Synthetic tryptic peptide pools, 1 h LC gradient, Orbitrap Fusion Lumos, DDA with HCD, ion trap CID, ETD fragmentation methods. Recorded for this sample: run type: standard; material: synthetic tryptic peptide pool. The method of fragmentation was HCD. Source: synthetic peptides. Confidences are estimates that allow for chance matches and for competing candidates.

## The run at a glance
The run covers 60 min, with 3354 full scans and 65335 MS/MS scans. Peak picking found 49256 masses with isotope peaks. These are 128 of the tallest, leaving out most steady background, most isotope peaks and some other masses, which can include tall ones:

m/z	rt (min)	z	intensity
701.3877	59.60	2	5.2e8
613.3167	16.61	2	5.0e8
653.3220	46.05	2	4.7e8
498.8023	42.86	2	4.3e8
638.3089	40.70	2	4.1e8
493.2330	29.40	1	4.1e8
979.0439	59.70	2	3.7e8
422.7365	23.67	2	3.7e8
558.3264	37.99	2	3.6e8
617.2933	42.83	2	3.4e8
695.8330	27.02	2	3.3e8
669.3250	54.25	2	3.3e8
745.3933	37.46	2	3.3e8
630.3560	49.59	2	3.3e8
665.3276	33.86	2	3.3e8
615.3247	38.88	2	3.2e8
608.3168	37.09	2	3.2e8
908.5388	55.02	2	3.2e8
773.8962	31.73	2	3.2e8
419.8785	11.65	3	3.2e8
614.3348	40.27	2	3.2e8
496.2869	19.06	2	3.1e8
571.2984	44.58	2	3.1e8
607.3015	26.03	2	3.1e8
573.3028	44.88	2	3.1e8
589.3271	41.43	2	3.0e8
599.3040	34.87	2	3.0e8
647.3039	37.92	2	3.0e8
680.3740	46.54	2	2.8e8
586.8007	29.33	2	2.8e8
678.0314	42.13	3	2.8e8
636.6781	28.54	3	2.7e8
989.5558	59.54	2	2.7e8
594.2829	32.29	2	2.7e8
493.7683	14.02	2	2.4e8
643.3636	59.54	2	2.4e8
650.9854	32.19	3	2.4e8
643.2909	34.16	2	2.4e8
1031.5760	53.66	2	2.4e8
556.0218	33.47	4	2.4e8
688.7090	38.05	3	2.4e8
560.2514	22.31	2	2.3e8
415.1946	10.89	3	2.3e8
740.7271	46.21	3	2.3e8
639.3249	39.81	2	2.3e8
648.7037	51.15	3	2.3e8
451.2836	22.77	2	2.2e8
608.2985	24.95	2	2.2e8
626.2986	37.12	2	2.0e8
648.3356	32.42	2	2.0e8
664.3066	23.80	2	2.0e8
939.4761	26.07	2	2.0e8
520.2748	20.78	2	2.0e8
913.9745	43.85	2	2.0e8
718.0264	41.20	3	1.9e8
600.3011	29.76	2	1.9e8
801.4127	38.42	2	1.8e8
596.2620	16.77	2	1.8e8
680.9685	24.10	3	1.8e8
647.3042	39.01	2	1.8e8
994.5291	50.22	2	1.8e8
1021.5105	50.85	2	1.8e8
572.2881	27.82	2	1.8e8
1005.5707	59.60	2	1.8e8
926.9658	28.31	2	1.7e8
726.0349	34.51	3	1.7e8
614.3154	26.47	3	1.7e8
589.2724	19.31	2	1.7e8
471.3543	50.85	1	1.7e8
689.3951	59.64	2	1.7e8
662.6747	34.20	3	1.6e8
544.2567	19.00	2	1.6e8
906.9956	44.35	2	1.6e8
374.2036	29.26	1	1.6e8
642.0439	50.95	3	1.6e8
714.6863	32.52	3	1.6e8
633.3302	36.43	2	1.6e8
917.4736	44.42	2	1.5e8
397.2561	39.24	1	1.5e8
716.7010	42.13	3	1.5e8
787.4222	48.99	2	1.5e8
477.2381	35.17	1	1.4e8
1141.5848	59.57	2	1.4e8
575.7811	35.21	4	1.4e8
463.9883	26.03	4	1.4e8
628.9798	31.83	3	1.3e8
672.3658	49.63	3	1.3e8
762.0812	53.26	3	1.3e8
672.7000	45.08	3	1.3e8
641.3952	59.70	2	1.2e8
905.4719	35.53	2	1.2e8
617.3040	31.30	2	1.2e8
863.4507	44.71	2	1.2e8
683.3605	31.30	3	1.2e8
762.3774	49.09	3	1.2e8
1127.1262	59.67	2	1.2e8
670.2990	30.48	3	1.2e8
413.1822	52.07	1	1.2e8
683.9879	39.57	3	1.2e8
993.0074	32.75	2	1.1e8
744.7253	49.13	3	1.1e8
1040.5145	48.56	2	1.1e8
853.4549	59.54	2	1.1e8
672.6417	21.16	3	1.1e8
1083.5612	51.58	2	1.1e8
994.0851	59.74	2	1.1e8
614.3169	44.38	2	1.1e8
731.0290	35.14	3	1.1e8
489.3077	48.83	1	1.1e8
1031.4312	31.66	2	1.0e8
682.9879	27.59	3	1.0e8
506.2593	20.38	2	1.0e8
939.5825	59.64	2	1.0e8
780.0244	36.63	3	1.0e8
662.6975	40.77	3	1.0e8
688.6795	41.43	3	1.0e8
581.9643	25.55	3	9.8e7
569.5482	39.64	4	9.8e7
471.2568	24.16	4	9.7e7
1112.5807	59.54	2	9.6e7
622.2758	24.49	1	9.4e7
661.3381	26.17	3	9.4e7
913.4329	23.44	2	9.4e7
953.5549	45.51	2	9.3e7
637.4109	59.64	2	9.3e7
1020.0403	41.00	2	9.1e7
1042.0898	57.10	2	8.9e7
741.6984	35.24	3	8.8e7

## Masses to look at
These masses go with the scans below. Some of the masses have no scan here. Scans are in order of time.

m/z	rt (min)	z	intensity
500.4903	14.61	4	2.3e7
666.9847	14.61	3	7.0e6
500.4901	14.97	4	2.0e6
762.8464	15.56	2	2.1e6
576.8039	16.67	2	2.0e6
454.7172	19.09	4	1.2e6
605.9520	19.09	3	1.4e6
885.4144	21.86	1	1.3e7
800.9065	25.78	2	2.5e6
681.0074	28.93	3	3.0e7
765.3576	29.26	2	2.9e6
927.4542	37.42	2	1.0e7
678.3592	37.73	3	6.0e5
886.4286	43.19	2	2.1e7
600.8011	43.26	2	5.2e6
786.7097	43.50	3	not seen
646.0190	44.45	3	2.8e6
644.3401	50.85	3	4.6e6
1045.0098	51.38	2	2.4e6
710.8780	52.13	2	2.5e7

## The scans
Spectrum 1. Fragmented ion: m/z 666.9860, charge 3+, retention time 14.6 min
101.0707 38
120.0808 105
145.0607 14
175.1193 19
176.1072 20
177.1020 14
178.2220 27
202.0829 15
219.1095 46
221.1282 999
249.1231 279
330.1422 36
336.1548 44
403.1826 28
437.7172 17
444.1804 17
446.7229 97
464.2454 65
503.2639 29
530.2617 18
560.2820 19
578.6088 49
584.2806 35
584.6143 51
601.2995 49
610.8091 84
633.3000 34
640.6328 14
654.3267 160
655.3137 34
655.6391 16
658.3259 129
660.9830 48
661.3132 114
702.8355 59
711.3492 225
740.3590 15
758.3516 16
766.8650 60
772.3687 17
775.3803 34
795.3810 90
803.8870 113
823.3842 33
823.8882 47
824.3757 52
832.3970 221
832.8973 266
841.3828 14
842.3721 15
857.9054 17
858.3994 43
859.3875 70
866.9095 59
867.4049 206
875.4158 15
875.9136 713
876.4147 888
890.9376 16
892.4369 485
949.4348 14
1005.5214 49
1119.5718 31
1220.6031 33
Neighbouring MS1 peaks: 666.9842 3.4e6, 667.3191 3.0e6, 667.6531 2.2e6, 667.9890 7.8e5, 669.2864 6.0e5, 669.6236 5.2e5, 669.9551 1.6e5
Fragment annotation: 175.1193 y1 +R, 464.2454 y4 +STT, 601.2995 y5 +H, 658.3259 y6 +G, 795.3810 y7 +H, 892.4369 y8 +P, 446.7229 y8++, 1005.5214 y9 +L, 503.2639 y9++, 1119.5718 y10 +N, 560.2820 y10++, 1220.6031 y11 +T, 610.8091 y11++, 654.3267 y12++ +S, 711.3492 y13++ +N, 775.3803 y14++ +Q, 803.8870 y15++ +G, 832.3970 y16++ +G, 875.9136 y17++ +S, 633.3000 y18+++ +F, 249.1231 b2 +TF, 336.1548 b3 +S, 584.2806 y5-NH3, 875.4158 y8-NH3, 437.7172 y8-H2O++, 702.8355 y13-NH3++, 766.8650 y14-NH3++, 823.3842 y16-H2O++, 823.8882 y16-NH3++, 866.9095 y17-H2O++, 867.4049 y17-NH3++, 221.1282 a2, 660.9830 precursor-H2O+++, 661.3132 precursor-NH3+++, 145.0607 int SG, 202.0829 int NS, 330.1422 int QNS, 101.0707 imm Q, 120.0808 imm F, 824.3757 y16-NH3++ 13C, 832.8973 y16++ 13C, 876.4147 y17++ 13C
Peptide call: TFSGGQNSTNLPHGHSTTR
Estimated confidence: 0.99
Other contenders: n/a

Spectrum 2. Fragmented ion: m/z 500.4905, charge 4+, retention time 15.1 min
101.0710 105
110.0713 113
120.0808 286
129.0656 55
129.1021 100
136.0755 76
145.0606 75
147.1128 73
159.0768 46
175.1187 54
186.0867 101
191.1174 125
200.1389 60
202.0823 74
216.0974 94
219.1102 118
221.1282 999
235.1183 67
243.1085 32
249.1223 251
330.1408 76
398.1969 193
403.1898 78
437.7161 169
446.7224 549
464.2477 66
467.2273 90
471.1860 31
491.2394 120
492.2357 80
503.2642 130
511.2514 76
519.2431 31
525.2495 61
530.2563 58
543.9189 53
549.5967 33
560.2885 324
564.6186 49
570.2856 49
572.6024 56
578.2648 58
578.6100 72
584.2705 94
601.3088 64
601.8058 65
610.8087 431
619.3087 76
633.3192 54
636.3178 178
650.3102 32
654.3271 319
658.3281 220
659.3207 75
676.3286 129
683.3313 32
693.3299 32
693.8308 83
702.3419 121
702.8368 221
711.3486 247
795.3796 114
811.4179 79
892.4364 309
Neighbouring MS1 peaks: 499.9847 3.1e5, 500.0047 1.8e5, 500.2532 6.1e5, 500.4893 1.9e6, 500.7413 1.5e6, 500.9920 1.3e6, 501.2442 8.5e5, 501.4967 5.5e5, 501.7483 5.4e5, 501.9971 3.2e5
The same neutral mass as scan 1, at another charge. Shared peaks include that scan's y7, y8, y8++, y9++, y10++, y11++, y12++ and y13++.
Fragment annotation: 175.1187 y1 +R, 464.2477 y4 +STT, 601.3088 y5 +H, 658.3281 y6 +G, 795.3796 y7 +H, 398.1969 y7++, 892.4364 y8 +P, 446.7224 y8++, 503.2642 y9++ +L, 560.2885 y10++ +N, 610.8087 y11++ +T, 654.3271 y12++ +S, 711.3486 y13++ +N, 584.2705 y17+++, 249.1223 b2 +TF, 578.2648 b6, 437.7161 y8-H2O++, 601.8058 y11-H2O++, 702.3419 y13-H2O++, 702.8368 y13-NH3++, 221.1282 a2, 145.0606 int SG, 186.0867 int GQ, 202.0823 int NS, 216.0974 int TN, 235.1183 int PH, 243.1085 int QN, 330.1408 int QNS, 101.0710 imm Q, 110.0713 imm H, 120.0808 imm F, 659.3207 y6 13C
Peptide call: TFSGGQNSTNLPHGHSTTR
Estimated confidence: 0.99
Other contenders: n/a

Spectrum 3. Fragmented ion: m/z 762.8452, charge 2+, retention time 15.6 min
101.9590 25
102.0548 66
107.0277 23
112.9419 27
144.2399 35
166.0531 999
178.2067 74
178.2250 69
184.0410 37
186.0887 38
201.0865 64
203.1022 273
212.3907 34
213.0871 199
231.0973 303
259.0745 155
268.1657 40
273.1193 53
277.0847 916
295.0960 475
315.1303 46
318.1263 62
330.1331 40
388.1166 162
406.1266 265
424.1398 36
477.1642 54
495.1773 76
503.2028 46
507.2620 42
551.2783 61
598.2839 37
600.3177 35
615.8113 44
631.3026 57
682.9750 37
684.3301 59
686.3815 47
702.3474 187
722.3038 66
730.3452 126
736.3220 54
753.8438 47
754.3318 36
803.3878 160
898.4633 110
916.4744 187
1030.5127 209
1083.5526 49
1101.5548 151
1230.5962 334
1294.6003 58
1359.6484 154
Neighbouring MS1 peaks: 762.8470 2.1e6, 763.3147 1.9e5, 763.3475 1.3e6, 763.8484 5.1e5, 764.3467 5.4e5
Fragment annotation: 166.0531 y1 +M(+15.99), 295.0960 y2 +E, 424.1398 y3 +E, 495.1773 y4 +A, 722.3038 y6 +LN, 1294.6003 y12, 231.0973 b2 +TE, 318.1263 b3 +S, 503.2028 b5 +GQ, 631.3026 b6 +K, 702.3474 b7 +A, 803.3878 b8 +T, 916.4744 b9 +L, 1030.5127 b10 +N, 1101.5548 b11 +A, 551.2783 b11++, 1230.5962 b12 +E, 615.8113 b12++, 1359.6484 b13 +E, 277.0847 y2-H2O, 406.1266 y3-H2O, 477.1642 y4-H2O, 213.0871 b2-H2O, 684.3301 b7-H2O, 898.4633 b9-H2O, 1083.5526 b11-H2O, 203.1022 a2, 753.8438 precursor-H2O++, 754.3318 precursor-NH3++, 186.0887 int GQ, 201.0865 int AE, 273.1193 int SGQ, 315.1303 int NAE, 330.1331 int AEE, 102.0548 imm E
Peptide call: TESGQKATLNAEEM(+15.99)
Estimated confidence: 0.99
Other contenders: n/a

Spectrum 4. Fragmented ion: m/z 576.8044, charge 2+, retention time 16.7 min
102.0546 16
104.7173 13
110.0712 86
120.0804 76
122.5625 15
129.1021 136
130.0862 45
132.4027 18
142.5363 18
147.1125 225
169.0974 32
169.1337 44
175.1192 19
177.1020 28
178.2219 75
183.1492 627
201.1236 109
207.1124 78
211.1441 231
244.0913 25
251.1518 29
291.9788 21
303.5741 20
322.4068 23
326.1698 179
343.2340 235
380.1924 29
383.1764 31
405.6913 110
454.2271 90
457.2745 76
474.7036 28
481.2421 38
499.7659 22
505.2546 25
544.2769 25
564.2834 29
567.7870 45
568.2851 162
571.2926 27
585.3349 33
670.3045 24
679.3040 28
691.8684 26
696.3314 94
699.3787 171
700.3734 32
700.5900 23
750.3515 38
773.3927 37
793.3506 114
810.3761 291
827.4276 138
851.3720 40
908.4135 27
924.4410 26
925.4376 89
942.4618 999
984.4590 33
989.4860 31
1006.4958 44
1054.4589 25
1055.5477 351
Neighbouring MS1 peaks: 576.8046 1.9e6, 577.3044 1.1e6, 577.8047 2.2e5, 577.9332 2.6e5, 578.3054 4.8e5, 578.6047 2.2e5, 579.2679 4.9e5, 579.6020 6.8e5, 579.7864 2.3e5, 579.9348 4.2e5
Fragment annotation: 147.1125 y1 +K, 343.2340 y3 +PV, 457.2745 y4 +N, 585.3349 y5 +Q, 699.3787 y6 +N, 942.4618 y8 +DQ, 1055.5477 y9 +L, 211.1441 b2 +PL, 326.1698 b3 +D, 454.2271 b4 +Q, 696.3314 b6 +NQ, 810.3761 b7 +N, 1006.4958 b9 +PV, 129.1021 y1-H2O, 130.0862 y1-NH3, 925.4376 y8-NH3, 679.3040 b6-NH3, 793.3506 b7-NH3, 183.1492 a2, 244.0913 int DQ, 700.3734 y6 13C
Peptide call: PLDQNQNPVK
Estimated confidence: 0.99
Other contenders: n/a

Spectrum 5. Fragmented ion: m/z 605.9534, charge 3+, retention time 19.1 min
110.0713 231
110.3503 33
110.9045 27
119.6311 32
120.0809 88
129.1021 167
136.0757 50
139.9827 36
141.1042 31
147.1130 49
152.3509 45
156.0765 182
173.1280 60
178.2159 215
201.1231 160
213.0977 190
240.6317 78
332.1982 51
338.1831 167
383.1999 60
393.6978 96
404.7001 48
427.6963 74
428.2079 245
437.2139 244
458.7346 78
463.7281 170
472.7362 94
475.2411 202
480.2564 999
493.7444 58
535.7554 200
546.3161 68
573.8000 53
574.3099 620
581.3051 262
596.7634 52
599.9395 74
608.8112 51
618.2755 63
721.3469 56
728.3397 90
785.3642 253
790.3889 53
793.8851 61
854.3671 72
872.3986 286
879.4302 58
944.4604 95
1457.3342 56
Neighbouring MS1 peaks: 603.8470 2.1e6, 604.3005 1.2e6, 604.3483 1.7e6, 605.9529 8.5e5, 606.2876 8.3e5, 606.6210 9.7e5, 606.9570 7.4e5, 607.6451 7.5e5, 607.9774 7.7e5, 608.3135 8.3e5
Fragment annotation: 156.0765 y1 +H, 213.0977 y2 +G, 383.1999 y4 +GL, 480.2564 y5 +P, 240.6317 y5++, 581.3051 y6 +T, 728.3397 y7 +M(+15.99), 785.3642 y8 +G, 872.3986 y9 +S, 201.1231 b2 +SL, 338.1831 b3 +H, 475.2411 b4 +H, 574.3099 b5 +V, 393.6978 b7++ +PD, 437.2139 b8++ +S, 944.4604 b9 +A, 472.7362 b9++, 618.2755 b12++ +SGM(+15.99), 427.6963 y9-H2O++, 879.4302 y10-CH4SO, 428.2079 b8-H2O++, 463.7281 b9-H2O++, 535.7554 b11-H2O++, 173.1280 a2, 546.3161 a5, 110.0713 imm H
Peptide call: SLHHVPDSASGM(+15.99)TPGLGH
Estimated confidence: 0.99
Other contenders: n/a

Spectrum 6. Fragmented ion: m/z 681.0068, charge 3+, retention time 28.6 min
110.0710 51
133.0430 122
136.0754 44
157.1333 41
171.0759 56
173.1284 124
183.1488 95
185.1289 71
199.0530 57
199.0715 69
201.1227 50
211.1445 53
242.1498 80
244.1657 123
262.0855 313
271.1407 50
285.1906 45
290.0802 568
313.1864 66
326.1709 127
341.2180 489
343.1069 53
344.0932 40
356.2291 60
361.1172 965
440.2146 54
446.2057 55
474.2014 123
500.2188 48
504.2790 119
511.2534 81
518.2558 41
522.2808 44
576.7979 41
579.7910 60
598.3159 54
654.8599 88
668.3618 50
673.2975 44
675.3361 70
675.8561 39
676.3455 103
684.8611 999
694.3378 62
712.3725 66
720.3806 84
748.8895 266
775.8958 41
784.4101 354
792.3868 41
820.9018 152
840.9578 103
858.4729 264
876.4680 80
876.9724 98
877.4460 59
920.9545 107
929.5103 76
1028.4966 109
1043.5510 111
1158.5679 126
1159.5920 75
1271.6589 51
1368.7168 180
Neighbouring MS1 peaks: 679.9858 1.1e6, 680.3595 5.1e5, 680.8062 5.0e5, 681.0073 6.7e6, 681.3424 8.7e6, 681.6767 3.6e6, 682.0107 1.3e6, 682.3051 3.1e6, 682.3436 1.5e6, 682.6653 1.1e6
Fragment annotation: 244.1657 y2 +PK, 341.2180 y3 +P, 504.2790 y4 +Y, 858.4729 y7 +PKE, 929.5103 y8 +A, 1043.5510 y9 +N, 522.2808 y9++, 1158.5679 y10 +D, 579.7910 y10++, 1271.6589 y11 +L, 1368.7168 y12 +P, 684.8611 y12++, 720.3806 y13++ +A, 748.8895 y14++ +G, 784.4101 y15++ +A, 840.9578 y16++ +L, 876.4680 y17++ +A, 290.0802 b2 +C(+57.02)E, 361.1172 b3 +A, 474.2014 b4 +L, 673.2975 b7 +AGA, 675.8561 y12-H2O++, 676.3455 y12-NH3++, 775.8958 y15-NH3++, 343.1069 b3-H2O, 133.0430 a1, 262.0855 a2, 446.2057 a4, 675.3361 precursor-NH3+++, 157.1333 int AL-CO, 183.1488 int PL-CO, 185.1289 int AL, 211.1445 int PL, 242.1498 int LAG, 313.1864 int ALAG, 326.1709 int PLD, 440.2146 int PLDN, 511.2534 int PLDNA, 518.2558 int PKEY, 712.3725 int PKEYPP, 136.0754 imm Y, 876.9724 y17++ 13C
Peptide call: C(+57.02)EALAGAPLDNAPKEYPPK
Estimated confidence: 0.99
Other contenders: n/a

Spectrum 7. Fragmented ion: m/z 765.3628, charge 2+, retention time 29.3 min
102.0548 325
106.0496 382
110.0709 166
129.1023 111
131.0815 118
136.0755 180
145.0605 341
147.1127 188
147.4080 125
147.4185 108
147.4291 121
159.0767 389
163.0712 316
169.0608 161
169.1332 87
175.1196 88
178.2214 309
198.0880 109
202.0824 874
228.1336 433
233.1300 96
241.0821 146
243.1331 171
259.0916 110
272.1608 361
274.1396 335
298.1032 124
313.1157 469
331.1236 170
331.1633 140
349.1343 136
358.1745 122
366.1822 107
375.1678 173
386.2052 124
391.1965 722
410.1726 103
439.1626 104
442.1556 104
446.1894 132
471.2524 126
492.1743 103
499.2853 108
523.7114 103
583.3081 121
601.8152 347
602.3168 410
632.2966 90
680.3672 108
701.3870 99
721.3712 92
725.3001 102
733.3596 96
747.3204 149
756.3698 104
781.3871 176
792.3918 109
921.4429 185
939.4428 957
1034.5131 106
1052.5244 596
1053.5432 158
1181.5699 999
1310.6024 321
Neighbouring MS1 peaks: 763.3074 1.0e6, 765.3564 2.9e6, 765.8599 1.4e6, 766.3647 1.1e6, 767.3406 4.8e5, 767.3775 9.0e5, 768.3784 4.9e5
Fragment annotation: 106.0496 y1 +S, 163.0712 y2 +G, 349.1343 y4 +EG, 159.0767 b2 +SA, 272.1608 b3 +L, 386.2052 b4 +N, 499.2853 b5 +L, 939.4428 b9, 1052.5244 b10 +L, 1181.5699 b11 +E, 1310.6024 b12 +E, 145.0605 y2-H2O, 202.0824 y3-H2O, 331.1236 y4-H2O, 792.3918 b8-H2O, 921.4429 b9-H2O, 1034.5131 b10-H2O, 131.0815 a2, 756.3698 precursor-H2O++, 228.1336 int LN, 241.0821 int EE-H2O, 243.1331 int EL, 259.0916 int EE, 102.0548 imm E, 110.0709 imm H, 1053.5432 b10 13C
Peptide call: SALNLSHSELEEGGS
Estimated confidence: 0.90
Other contenders: n/a

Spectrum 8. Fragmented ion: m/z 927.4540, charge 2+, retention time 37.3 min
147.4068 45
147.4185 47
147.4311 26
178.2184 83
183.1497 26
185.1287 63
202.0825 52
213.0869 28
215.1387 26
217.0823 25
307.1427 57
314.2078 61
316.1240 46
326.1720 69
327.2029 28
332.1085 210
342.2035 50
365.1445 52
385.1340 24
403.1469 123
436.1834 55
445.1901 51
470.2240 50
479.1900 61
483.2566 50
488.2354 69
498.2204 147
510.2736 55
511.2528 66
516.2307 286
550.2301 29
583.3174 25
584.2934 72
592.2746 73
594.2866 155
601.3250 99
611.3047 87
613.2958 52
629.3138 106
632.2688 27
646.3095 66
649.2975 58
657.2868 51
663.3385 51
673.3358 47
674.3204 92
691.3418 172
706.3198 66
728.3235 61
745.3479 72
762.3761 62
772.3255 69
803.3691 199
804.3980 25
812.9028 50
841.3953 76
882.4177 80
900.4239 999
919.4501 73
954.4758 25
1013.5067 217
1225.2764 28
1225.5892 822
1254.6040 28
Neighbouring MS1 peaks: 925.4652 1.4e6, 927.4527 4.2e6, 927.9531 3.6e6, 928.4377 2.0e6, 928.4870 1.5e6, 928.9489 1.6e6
Fragment annotation: 307.1427 y2 +C(+57.02)K, 592.2746 y5 +GLD, 649.2975 y6 +G, 706.3198 y7 +G, 803.3691 y8 +P, 900.4239 y9 +P, 1013.5067 y10 +L, 1225.5892 y12 +PD, 613.2958 y12++, 185.1287 b2 +LA, 516.2307 b5 +SED, 629.3138 b6 +I, 841.3953 b8 +PD, 954.4758 b9 +L, 632.2688 y6-NH3, 882.4177 y9-H2O, 498.2204 b5-H2O, 611.3047 b6-H2O, 488.2354 a5, 601.3250 a6, 213.0869 int PD, 217.0823 int SE, 326.1720 int DIP, 332.1085 int SED, 403.1469 int ASED, 445.1901 int SEDI
Peptide call: LASEDIPDLPPGGGLDC(+57.02)K
Estimated confidence: 0.99
Other contenders: n/a

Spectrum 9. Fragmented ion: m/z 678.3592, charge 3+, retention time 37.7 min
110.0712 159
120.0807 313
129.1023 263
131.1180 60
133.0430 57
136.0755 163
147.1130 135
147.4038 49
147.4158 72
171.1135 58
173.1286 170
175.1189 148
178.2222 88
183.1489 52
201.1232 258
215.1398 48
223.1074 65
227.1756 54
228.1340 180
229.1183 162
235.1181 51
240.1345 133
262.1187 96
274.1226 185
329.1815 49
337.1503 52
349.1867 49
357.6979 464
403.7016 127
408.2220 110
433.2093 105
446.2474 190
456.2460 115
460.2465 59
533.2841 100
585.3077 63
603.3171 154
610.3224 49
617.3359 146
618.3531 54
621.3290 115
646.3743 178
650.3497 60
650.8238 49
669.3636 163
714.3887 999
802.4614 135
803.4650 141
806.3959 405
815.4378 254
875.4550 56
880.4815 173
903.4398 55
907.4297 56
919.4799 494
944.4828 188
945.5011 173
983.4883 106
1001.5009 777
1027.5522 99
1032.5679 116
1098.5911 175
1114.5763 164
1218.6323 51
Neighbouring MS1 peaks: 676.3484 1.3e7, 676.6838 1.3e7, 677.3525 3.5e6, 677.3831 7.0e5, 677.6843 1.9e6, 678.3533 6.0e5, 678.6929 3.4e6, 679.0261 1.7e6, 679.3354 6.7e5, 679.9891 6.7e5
Fragment annotation: 175.1189 y1 +R, 617.3359 y5, 714.3887 y6 +P, 357.6979 y6++, 815.4378 y7 +T, 408.2220 y7++, 944.4828 y8 +E, 1001.5009 y9 +G, 1114.5763 y10 +L, 880.4815 y16++, 274.1226 b2 +LC(+57.02), 806.3959 b7, 403.7016 b7++, 919.4799 b8 +I, 460.2465 b8++, 1032.5679 b9 +L, 1218.6323 b11 +GE, 349.1867 y6-NH3++, 983.4883 y9-H2O, 669.3636 y12-H2O++, 171.1135 int LG, 173.1286 int LS-CO, 201.1232 int LS, 227.1756 int IL, 228.1340 int NL, 235.1181 int PH, 533.2841 int PHLGQ, 646.3743 int PHLGQI, 110.0712 imm H, 133.0430 imm C(cam), 945.5011 y8 13C
Peptide call: LC(+57.02)PHLGQILGETPQNLSR
Estimated confidence: 0.99
Other contenders: n/a

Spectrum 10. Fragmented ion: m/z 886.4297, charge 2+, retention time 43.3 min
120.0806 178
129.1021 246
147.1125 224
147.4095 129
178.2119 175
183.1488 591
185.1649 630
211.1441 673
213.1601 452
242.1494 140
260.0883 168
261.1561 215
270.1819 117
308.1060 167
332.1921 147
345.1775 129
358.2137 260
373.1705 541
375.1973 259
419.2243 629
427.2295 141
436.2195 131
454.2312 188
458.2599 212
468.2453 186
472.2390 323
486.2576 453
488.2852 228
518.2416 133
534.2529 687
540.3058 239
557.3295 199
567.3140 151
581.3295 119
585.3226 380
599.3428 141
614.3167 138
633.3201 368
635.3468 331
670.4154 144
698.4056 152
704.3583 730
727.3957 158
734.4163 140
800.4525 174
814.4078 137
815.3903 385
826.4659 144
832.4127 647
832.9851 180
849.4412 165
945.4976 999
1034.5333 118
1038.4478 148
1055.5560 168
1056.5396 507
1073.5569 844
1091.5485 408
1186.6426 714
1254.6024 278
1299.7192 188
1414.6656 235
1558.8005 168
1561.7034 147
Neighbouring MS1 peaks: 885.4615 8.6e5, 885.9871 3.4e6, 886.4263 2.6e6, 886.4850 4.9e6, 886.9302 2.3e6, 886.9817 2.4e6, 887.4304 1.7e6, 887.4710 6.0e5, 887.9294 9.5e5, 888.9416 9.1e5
Fragment annotation: 147.1125 y1 +K, 261.1561 y2 +N, 375.1973 y3 +N, 488.2852 y4 +L, 635.3468 y5 +F, 734.4163 y6 +V, 849.4412 y7 +D, 1034.5333 y9 +GQ, 1091.5485 y10 +G, 1254.6024 y11 +Y, 1414.6656 y12 +C(+57.02), 1561.7034 y13 +F, 211.1441 b2 +PL, 358.2137 b3 +F, 518.2416 b4 +C(+57.02), 1038.4478 b9, 129.1021 y1-H2O, 832.4127 y7-NH3, 1073.5569 y10-H2O, 183.1488 a2, 120.0806 imm F
Peptide call: PLFC(+57.02)YGGQDVFLNNK
Estimated confidence: 0.99
Other contenders: n/a

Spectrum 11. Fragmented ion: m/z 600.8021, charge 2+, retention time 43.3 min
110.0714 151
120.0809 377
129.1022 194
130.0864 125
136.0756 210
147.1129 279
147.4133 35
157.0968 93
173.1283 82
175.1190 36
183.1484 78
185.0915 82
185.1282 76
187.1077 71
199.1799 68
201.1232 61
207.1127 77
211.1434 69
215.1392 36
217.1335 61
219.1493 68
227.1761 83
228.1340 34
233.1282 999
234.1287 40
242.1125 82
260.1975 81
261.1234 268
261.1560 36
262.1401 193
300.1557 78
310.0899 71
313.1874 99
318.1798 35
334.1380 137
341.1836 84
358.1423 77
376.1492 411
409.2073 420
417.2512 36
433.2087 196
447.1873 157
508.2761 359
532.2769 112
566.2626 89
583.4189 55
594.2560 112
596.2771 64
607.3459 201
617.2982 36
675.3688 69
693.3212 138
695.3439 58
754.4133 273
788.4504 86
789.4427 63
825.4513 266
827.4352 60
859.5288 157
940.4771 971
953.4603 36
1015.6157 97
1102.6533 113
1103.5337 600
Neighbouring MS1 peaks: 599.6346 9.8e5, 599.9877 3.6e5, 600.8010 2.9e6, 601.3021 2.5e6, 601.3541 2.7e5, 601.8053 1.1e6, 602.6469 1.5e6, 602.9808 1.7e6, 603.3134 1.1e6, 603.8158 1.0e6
Fragment annotation: 147.1129 y1 +K, 262.1401 y2 +D, 409.2073 y3 +F, 508.2761 y4 +V, 607.3459 y5 +V, 754.4133 y6 +F, 825.4513 y7 +A, 940.4771 y8 +D, 1103.5337 y9 +Y, 261.1234 b2 +PY, 376.1492 b3 +D, 447.1873 b4 +A, 594.2560 b5 +F, 693.3212 b6 +V, 129.1022 y1-H2O, 130.0864 y1-NH3, 358.1423 b3-H2O, 233.1282 a2, 566.2626 a5, 318.1798 int AFV, 334.1380 int DAF, 417.2512 int AFVV, 433.2087 int DAFV, 120.0809 imm F, 136.0756 imm Y, 234.1287 a2 13C
Peptide call: PYDAFVVFDK
Estimated confidence: 0.99
Other contenders: n/a

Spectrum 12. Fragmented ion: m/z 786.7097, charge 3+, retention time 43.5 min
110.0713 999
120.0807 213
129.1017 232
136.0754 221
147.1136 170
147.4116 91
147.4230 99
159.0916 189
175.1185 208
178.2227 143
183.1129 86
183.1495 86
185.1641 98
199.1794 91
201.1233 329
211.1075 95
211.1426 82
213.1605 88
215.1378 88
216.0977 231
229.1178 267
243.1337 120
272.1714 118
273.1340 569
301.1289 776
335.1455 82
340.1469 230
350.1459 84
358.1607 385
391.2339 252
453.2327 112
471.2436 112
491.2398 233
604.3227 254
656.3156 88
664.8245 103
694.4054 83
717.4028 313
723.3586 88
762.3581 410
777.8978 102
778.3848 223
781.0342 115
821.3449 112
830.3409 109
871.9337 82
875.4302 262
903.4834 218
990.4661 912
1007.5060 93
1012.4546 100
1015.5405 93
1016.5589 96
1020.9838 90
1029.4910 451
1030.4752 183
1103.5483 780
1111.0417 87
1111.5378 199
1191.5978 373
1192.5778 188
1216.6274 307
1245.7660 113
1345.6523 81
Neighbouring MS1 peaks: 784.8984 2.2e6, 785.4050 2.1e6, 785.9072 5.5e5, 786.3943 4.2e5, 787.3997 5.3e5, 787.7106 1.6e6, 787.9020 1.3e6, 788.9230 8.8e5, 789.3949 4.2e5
Fragment annotation: 175.1185 y1 +R, 335.1455 y2 +C(+57.02), 491.2398 y4 +GV, 604.3227 y5 +L, 717.4028 y6 +I, 903.4834 y7 +W, 1191.5978 y10 +SSN, 664.8245 y11++ +H, 871.9337 y15++, 1029.4910 y17++ +WE, 1111.0417 y18++ +Y, 301.1289 b2 +HY, 358.1607 b5++ +WEV, 830.3409 b6 +D, 1030.4752 b8 +VT, 821.3449 b13++, 656.3156 y11-NH3++, 1020.9838 y17-NH3++, 273.1340 a2, 781.0342 precursor-NH3+++, 183.1129 int VT-H2O, 201.1233 int VT, 211.1075 int EV-H2O, 229.1178 int EV, 350.1459 int YW, 110.0713 imm H, 136.0754 imm Y, 159.0916 imm W, 1111.5378 y18++ 13C
Peptide call: HYWEVDVTHSSNWILGVC(+57.02)R
Estimated confidence: 0.99
Other contenders: n/a

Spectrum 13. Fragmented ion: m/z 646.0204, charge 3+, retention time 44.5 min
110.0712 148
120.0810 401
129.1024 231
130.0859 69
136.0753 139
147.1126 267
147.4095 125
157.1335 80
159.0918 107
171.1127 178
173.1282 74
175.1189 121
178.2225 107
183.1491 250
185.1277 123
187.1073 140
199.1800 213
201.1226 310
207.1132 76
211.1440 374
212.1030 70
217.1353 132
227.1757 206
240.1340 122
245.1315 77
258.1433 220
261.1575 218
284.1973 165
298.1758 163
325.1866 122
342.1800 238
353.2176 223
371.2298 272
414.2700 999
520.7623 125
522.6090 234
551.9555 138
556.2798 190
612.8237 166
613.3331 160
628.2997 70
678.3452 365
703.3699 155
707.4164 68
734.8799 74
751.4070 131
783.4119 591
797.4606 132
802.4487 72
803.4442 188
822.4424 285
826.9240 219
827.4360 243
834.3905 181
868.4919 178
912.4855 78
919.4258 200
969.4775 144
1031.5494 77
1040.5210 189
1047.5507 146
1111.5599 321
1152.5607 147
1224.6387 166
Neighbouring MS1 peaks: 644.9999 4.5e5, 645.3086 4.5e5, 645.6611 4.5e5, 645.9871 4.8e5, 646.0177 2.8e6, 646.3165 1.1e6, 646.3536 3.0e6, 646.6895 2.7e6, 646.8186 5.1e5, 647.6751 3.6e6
Fragment annotation: 147.1126 y1 +K, 414.2700 y4 +PAV, 707.4164 y7 +GHV, 822.4424 y8 +N(+0.98), 969.4775 y9 +M(+15.99), 1040.5210 y10 +A, 520.7623 y10++, 1111.5599 y11 +A, 556.2798 y11++, 1224.6387 y12 +L, 612.8237 y12++, 678.3452 y13++ +M, 734.8799 y14++ +L, 783.4119 y15++ +P, 826.9240 y16++ +S, 171.1127 b2 +LG, 284.1973 b3 +I, 371.2298 b4 +S, 129.1024 y1-H2O, 130.0859 y1-NH3, 1047.5507 y11-CH4SO, 751.4070 y15-CH4SO++, 353.2176 b4-H2O, 157.1335 int LA-CO, 173.1282 int IS-CO, 183.1491 int PL-CO, 185.1277 int LA, 201.1226 int IS, 211.1440 int PL, 217.1353 int LM-CO, 240.1340 int GIS-H2O, 245.1315 int LM, 258.1433 int GIS, 298.1758 int ISP, 342.1800 int PLM, 110.0712 imm H, 613.3331 y12++ 13C, 827.4360 y16++ 13C
Peptide call: LGISPLMLAAM(+15.99)N(+0.98)GHVPAVK
Estimated confidence: 0.99
Other contenders: n/a

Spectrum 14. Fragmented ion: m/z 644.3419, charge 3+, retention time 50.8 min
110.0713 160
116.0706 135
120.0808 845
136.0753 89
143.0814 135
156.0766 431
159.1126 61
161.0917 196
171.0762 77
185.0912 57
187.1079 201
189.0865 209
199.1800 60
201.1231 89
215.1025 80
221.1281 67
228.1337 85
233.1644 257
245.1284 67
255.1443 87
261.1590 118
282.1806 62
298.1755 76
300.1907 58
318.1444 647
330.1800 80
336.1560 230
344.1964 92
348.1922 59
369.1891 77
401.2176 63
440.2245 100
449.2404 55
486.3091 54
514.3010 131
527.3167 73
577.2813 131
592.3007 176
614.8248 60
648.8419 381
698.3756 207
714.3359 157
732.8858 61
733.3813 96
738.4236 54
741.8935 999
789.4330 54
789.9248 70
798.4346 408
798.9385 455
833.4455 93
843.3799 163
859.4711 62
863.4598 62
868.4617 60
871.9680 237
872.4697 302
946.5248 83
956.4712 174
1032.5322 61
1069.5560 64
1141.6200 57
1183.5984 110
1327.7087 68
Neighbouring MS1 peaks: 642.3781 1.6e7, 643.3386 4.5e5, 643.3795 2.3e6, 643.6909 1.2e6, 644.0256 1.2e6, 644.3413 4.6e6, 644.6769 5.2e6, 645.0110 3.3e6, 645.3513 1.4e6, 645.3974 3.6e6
Fragment annotation: 156.0766 y1 +H, 255.1443 y2 +V, 369.1891 y3 +N, 440.2245 y4 +A, 577.2813 y5 +H, 714.3359 y6 +H, 843.3799 y7 +E, 956.4712 y8 +L, 1069.5560 y9 +L, 1183.5984 y10 +N, 592.3007 y10++, 648.8419 y11++ +I, 698.3756 y12++ +V, 741.8935 y13++ +S, 798.4346 y14++ +L, 871.9680 y15++ +F, 189.0865 b2 +ST, 336.1560 b3 +F, 449.2404 b4 +L, 732.8858 y13-H2O++, 733.3813 y13-NH3++, 789.4330 y14-H2O++, 789.9248 y14-NH3++, 863.4598 y15-NH3++, 171.0762 b2-H2O, 318.1444 b3-H2O, 161.0917 a2, 159.1126 int SV-CO, 187.1079 int SV, 201.1231 int LS, 228.1337 int IN, 233.1644 int FL-CO, 261.1590 int FL, 282.1806 int LSV-H2O, 300.1907 int LSV, 330.1800 int FLS-H2O, 348.1922 int FLS, 110.0713 imm H, 120.0808 imm F, 798.9385 y14++ 13C, 872.4697 y15++ 13C
Peptide call: STFLSVINLLEHHANVH
Estimated confidence: 0.99
Other contenders: n/a

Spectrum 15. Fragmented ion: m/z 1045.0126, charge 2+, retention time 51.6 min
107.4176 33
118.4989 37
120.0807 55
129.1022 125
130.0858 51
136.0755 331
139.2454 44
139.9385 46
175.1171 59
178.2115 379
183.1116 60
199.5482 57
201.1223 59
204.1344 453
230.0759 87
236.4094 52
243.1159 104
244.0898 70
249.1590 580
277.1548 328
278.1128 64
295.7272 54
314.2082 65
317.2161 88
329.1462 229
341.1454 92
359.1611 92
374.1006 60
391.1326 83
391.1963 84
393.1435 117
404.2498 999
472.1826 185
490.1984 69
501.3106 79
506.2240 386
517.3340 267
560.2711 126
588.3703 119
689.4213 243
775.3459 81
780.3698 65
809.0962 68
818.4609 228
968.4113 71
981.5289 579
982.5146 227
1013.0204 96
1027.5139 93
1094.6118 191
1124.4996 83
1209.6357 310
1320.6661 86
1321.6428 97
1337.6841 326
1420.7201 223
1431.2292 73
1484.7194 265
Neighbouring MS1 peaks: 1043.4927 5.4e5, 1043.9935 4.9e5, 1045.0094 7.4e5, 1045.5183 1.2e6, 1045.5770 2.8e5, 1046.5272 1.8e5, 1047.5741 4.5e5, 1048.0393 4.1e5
Fragment annotation: 204.1344 y2 +GK, 317.2161 y3 +L, 404.2498 y4 +S, 517.3340 y5 +I, 588.3703 y6 +A, 689.4213 y7 +T, 818.4609 y8 +E, 981.5289 y9 +Y, 1094.6118 y10 +I, 1209.6357 y11 +D, 1337.6841 y12 +Q, 1484.7194 y13 +M(+15.99), 277.1548 b2 +LY, 391.1963 b3 +N, 506.2240 b4 +D, 129.1022 y1-H2O, 130.0858 y1-NH3, 1320.6661 y12-NH3, 1420.7201 y13-CH4SO, 249.1590 a2, 1013.0204 precursor-CH4SO++, 183.1116 int IS-H2O, 201.1223 int IS, 230.0759 int ND, 244.0898 int QD, 278.1128 int YN, 314.2082 int ISL, 329.1462 int NDV, 391.1326 int M(+15.99)QD, 393.1435 int YND, 490.1984 int DVM(+15.99)Q, 136.0755 imm Y
Peptide call: LYNDVM(+15.99)QDIYETAISLGK
Estimated confidence: 0.99
Other contenders: n/a

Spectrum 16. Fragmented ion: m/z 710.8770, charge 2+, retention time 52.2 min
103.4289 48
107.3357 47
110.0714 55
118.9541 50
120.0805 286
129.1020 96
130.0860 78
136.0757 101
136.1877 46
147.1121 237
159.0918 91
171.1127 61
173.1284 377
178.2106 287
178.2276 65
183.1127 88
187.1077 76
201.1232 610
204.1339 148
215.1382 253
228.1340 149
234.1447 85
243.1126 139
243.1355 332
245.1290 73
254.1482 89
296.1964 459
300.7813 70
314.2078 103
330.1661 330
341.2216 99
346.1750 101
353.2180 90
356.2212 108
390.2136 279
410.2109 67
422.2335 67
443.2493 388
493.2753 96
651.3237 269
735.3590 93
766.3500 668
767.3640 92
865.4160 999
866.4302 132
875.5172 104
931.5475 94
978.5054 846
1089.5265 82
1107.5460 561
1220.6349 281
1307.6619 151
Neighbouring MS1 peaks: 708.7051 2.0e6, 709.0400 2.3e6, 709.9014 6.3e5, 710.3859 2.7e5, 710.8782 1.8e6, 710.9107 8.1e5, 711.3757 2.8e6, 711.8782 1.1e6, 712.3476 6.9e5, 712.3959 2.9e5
Fragment annotation: 147.1121 y1 +K, 204.1339 y2 +G, 390.2136 y3 +W, 651.3237 y5 +NF, 766.3500 y6 +D, 865.4160 y7 +V, 978.5054 y8 +I, 1107.5460 y9 +E, 1220.6349 y10 +L, 1307.6619 y11 +S, 201.1232 b2 +IS, 314.2078 b3 +L, 443.2493 b4 +E, 129.1020 y1-H2O, 130.0860 y1-NH3, 187.1077 y2-NH3, 1089.5265 y9-H2O, 183.1127 b2-H2O, 296.1964 b3-H2O, 173.1284 a2, 215.1382 int LE-CO, 243.1355 int LE, 330.1661 int SLE, 356.2212 int LEI, 120.0805 imm F, 159.0918 imm W, 767.3640 y6 13C, 866.4302 y7 13C
Peptide call: ISLEIVDNFWGK
Estimated confidence: 0.99
Other contenders: n/a

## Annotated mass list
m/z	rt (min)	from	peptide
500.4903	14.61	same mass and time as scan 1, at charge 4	TFSGGQNSTNLPHGHSTTR
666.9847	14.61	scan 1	TFSGGQNSTNLPHGHSTTR
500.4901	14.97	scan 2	TFSGGQNSTNLPHGHSTTR
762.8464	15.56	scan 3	TESGQKATLNAEEM(+15.99)
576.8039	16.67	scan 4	PLDQNQNPVK
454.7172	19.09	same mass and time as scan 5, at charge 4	SLHHVPDSASGM(+15.99)TPGLGH
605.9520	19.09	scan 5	SLHHVPDSASGM(+15.99)TPGLGH
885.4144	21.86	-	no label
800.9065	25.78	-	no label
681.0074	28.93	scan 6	C(+57.02)EALAGAPLDNAPKEYPPK
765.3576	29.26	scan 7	SALNLSHSELEEGGS
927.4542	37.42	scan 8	LASEDIPDLPPGGGLDC(+57.02)K
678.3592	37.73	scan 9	LC(+57.02)PHLGQILGETPQNLSR
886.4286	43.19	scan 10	PLFC(+57.02)YGGQDVFLNNK
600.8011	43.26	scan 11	PYDAFVVFDK
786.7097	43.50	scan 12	HYWEVDVTHSSNWILGVC(+57.02)R
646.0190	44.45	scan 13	LGISPLMLAAM(+15.99)N(+0.98)GHVPAVK
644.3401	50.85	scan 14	STFLSVINLLEHHANVH
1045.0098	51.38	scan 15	LYNDVM(+15.99)QDIYETAISLGK
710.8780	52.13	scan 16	ISLEIVDNFWGK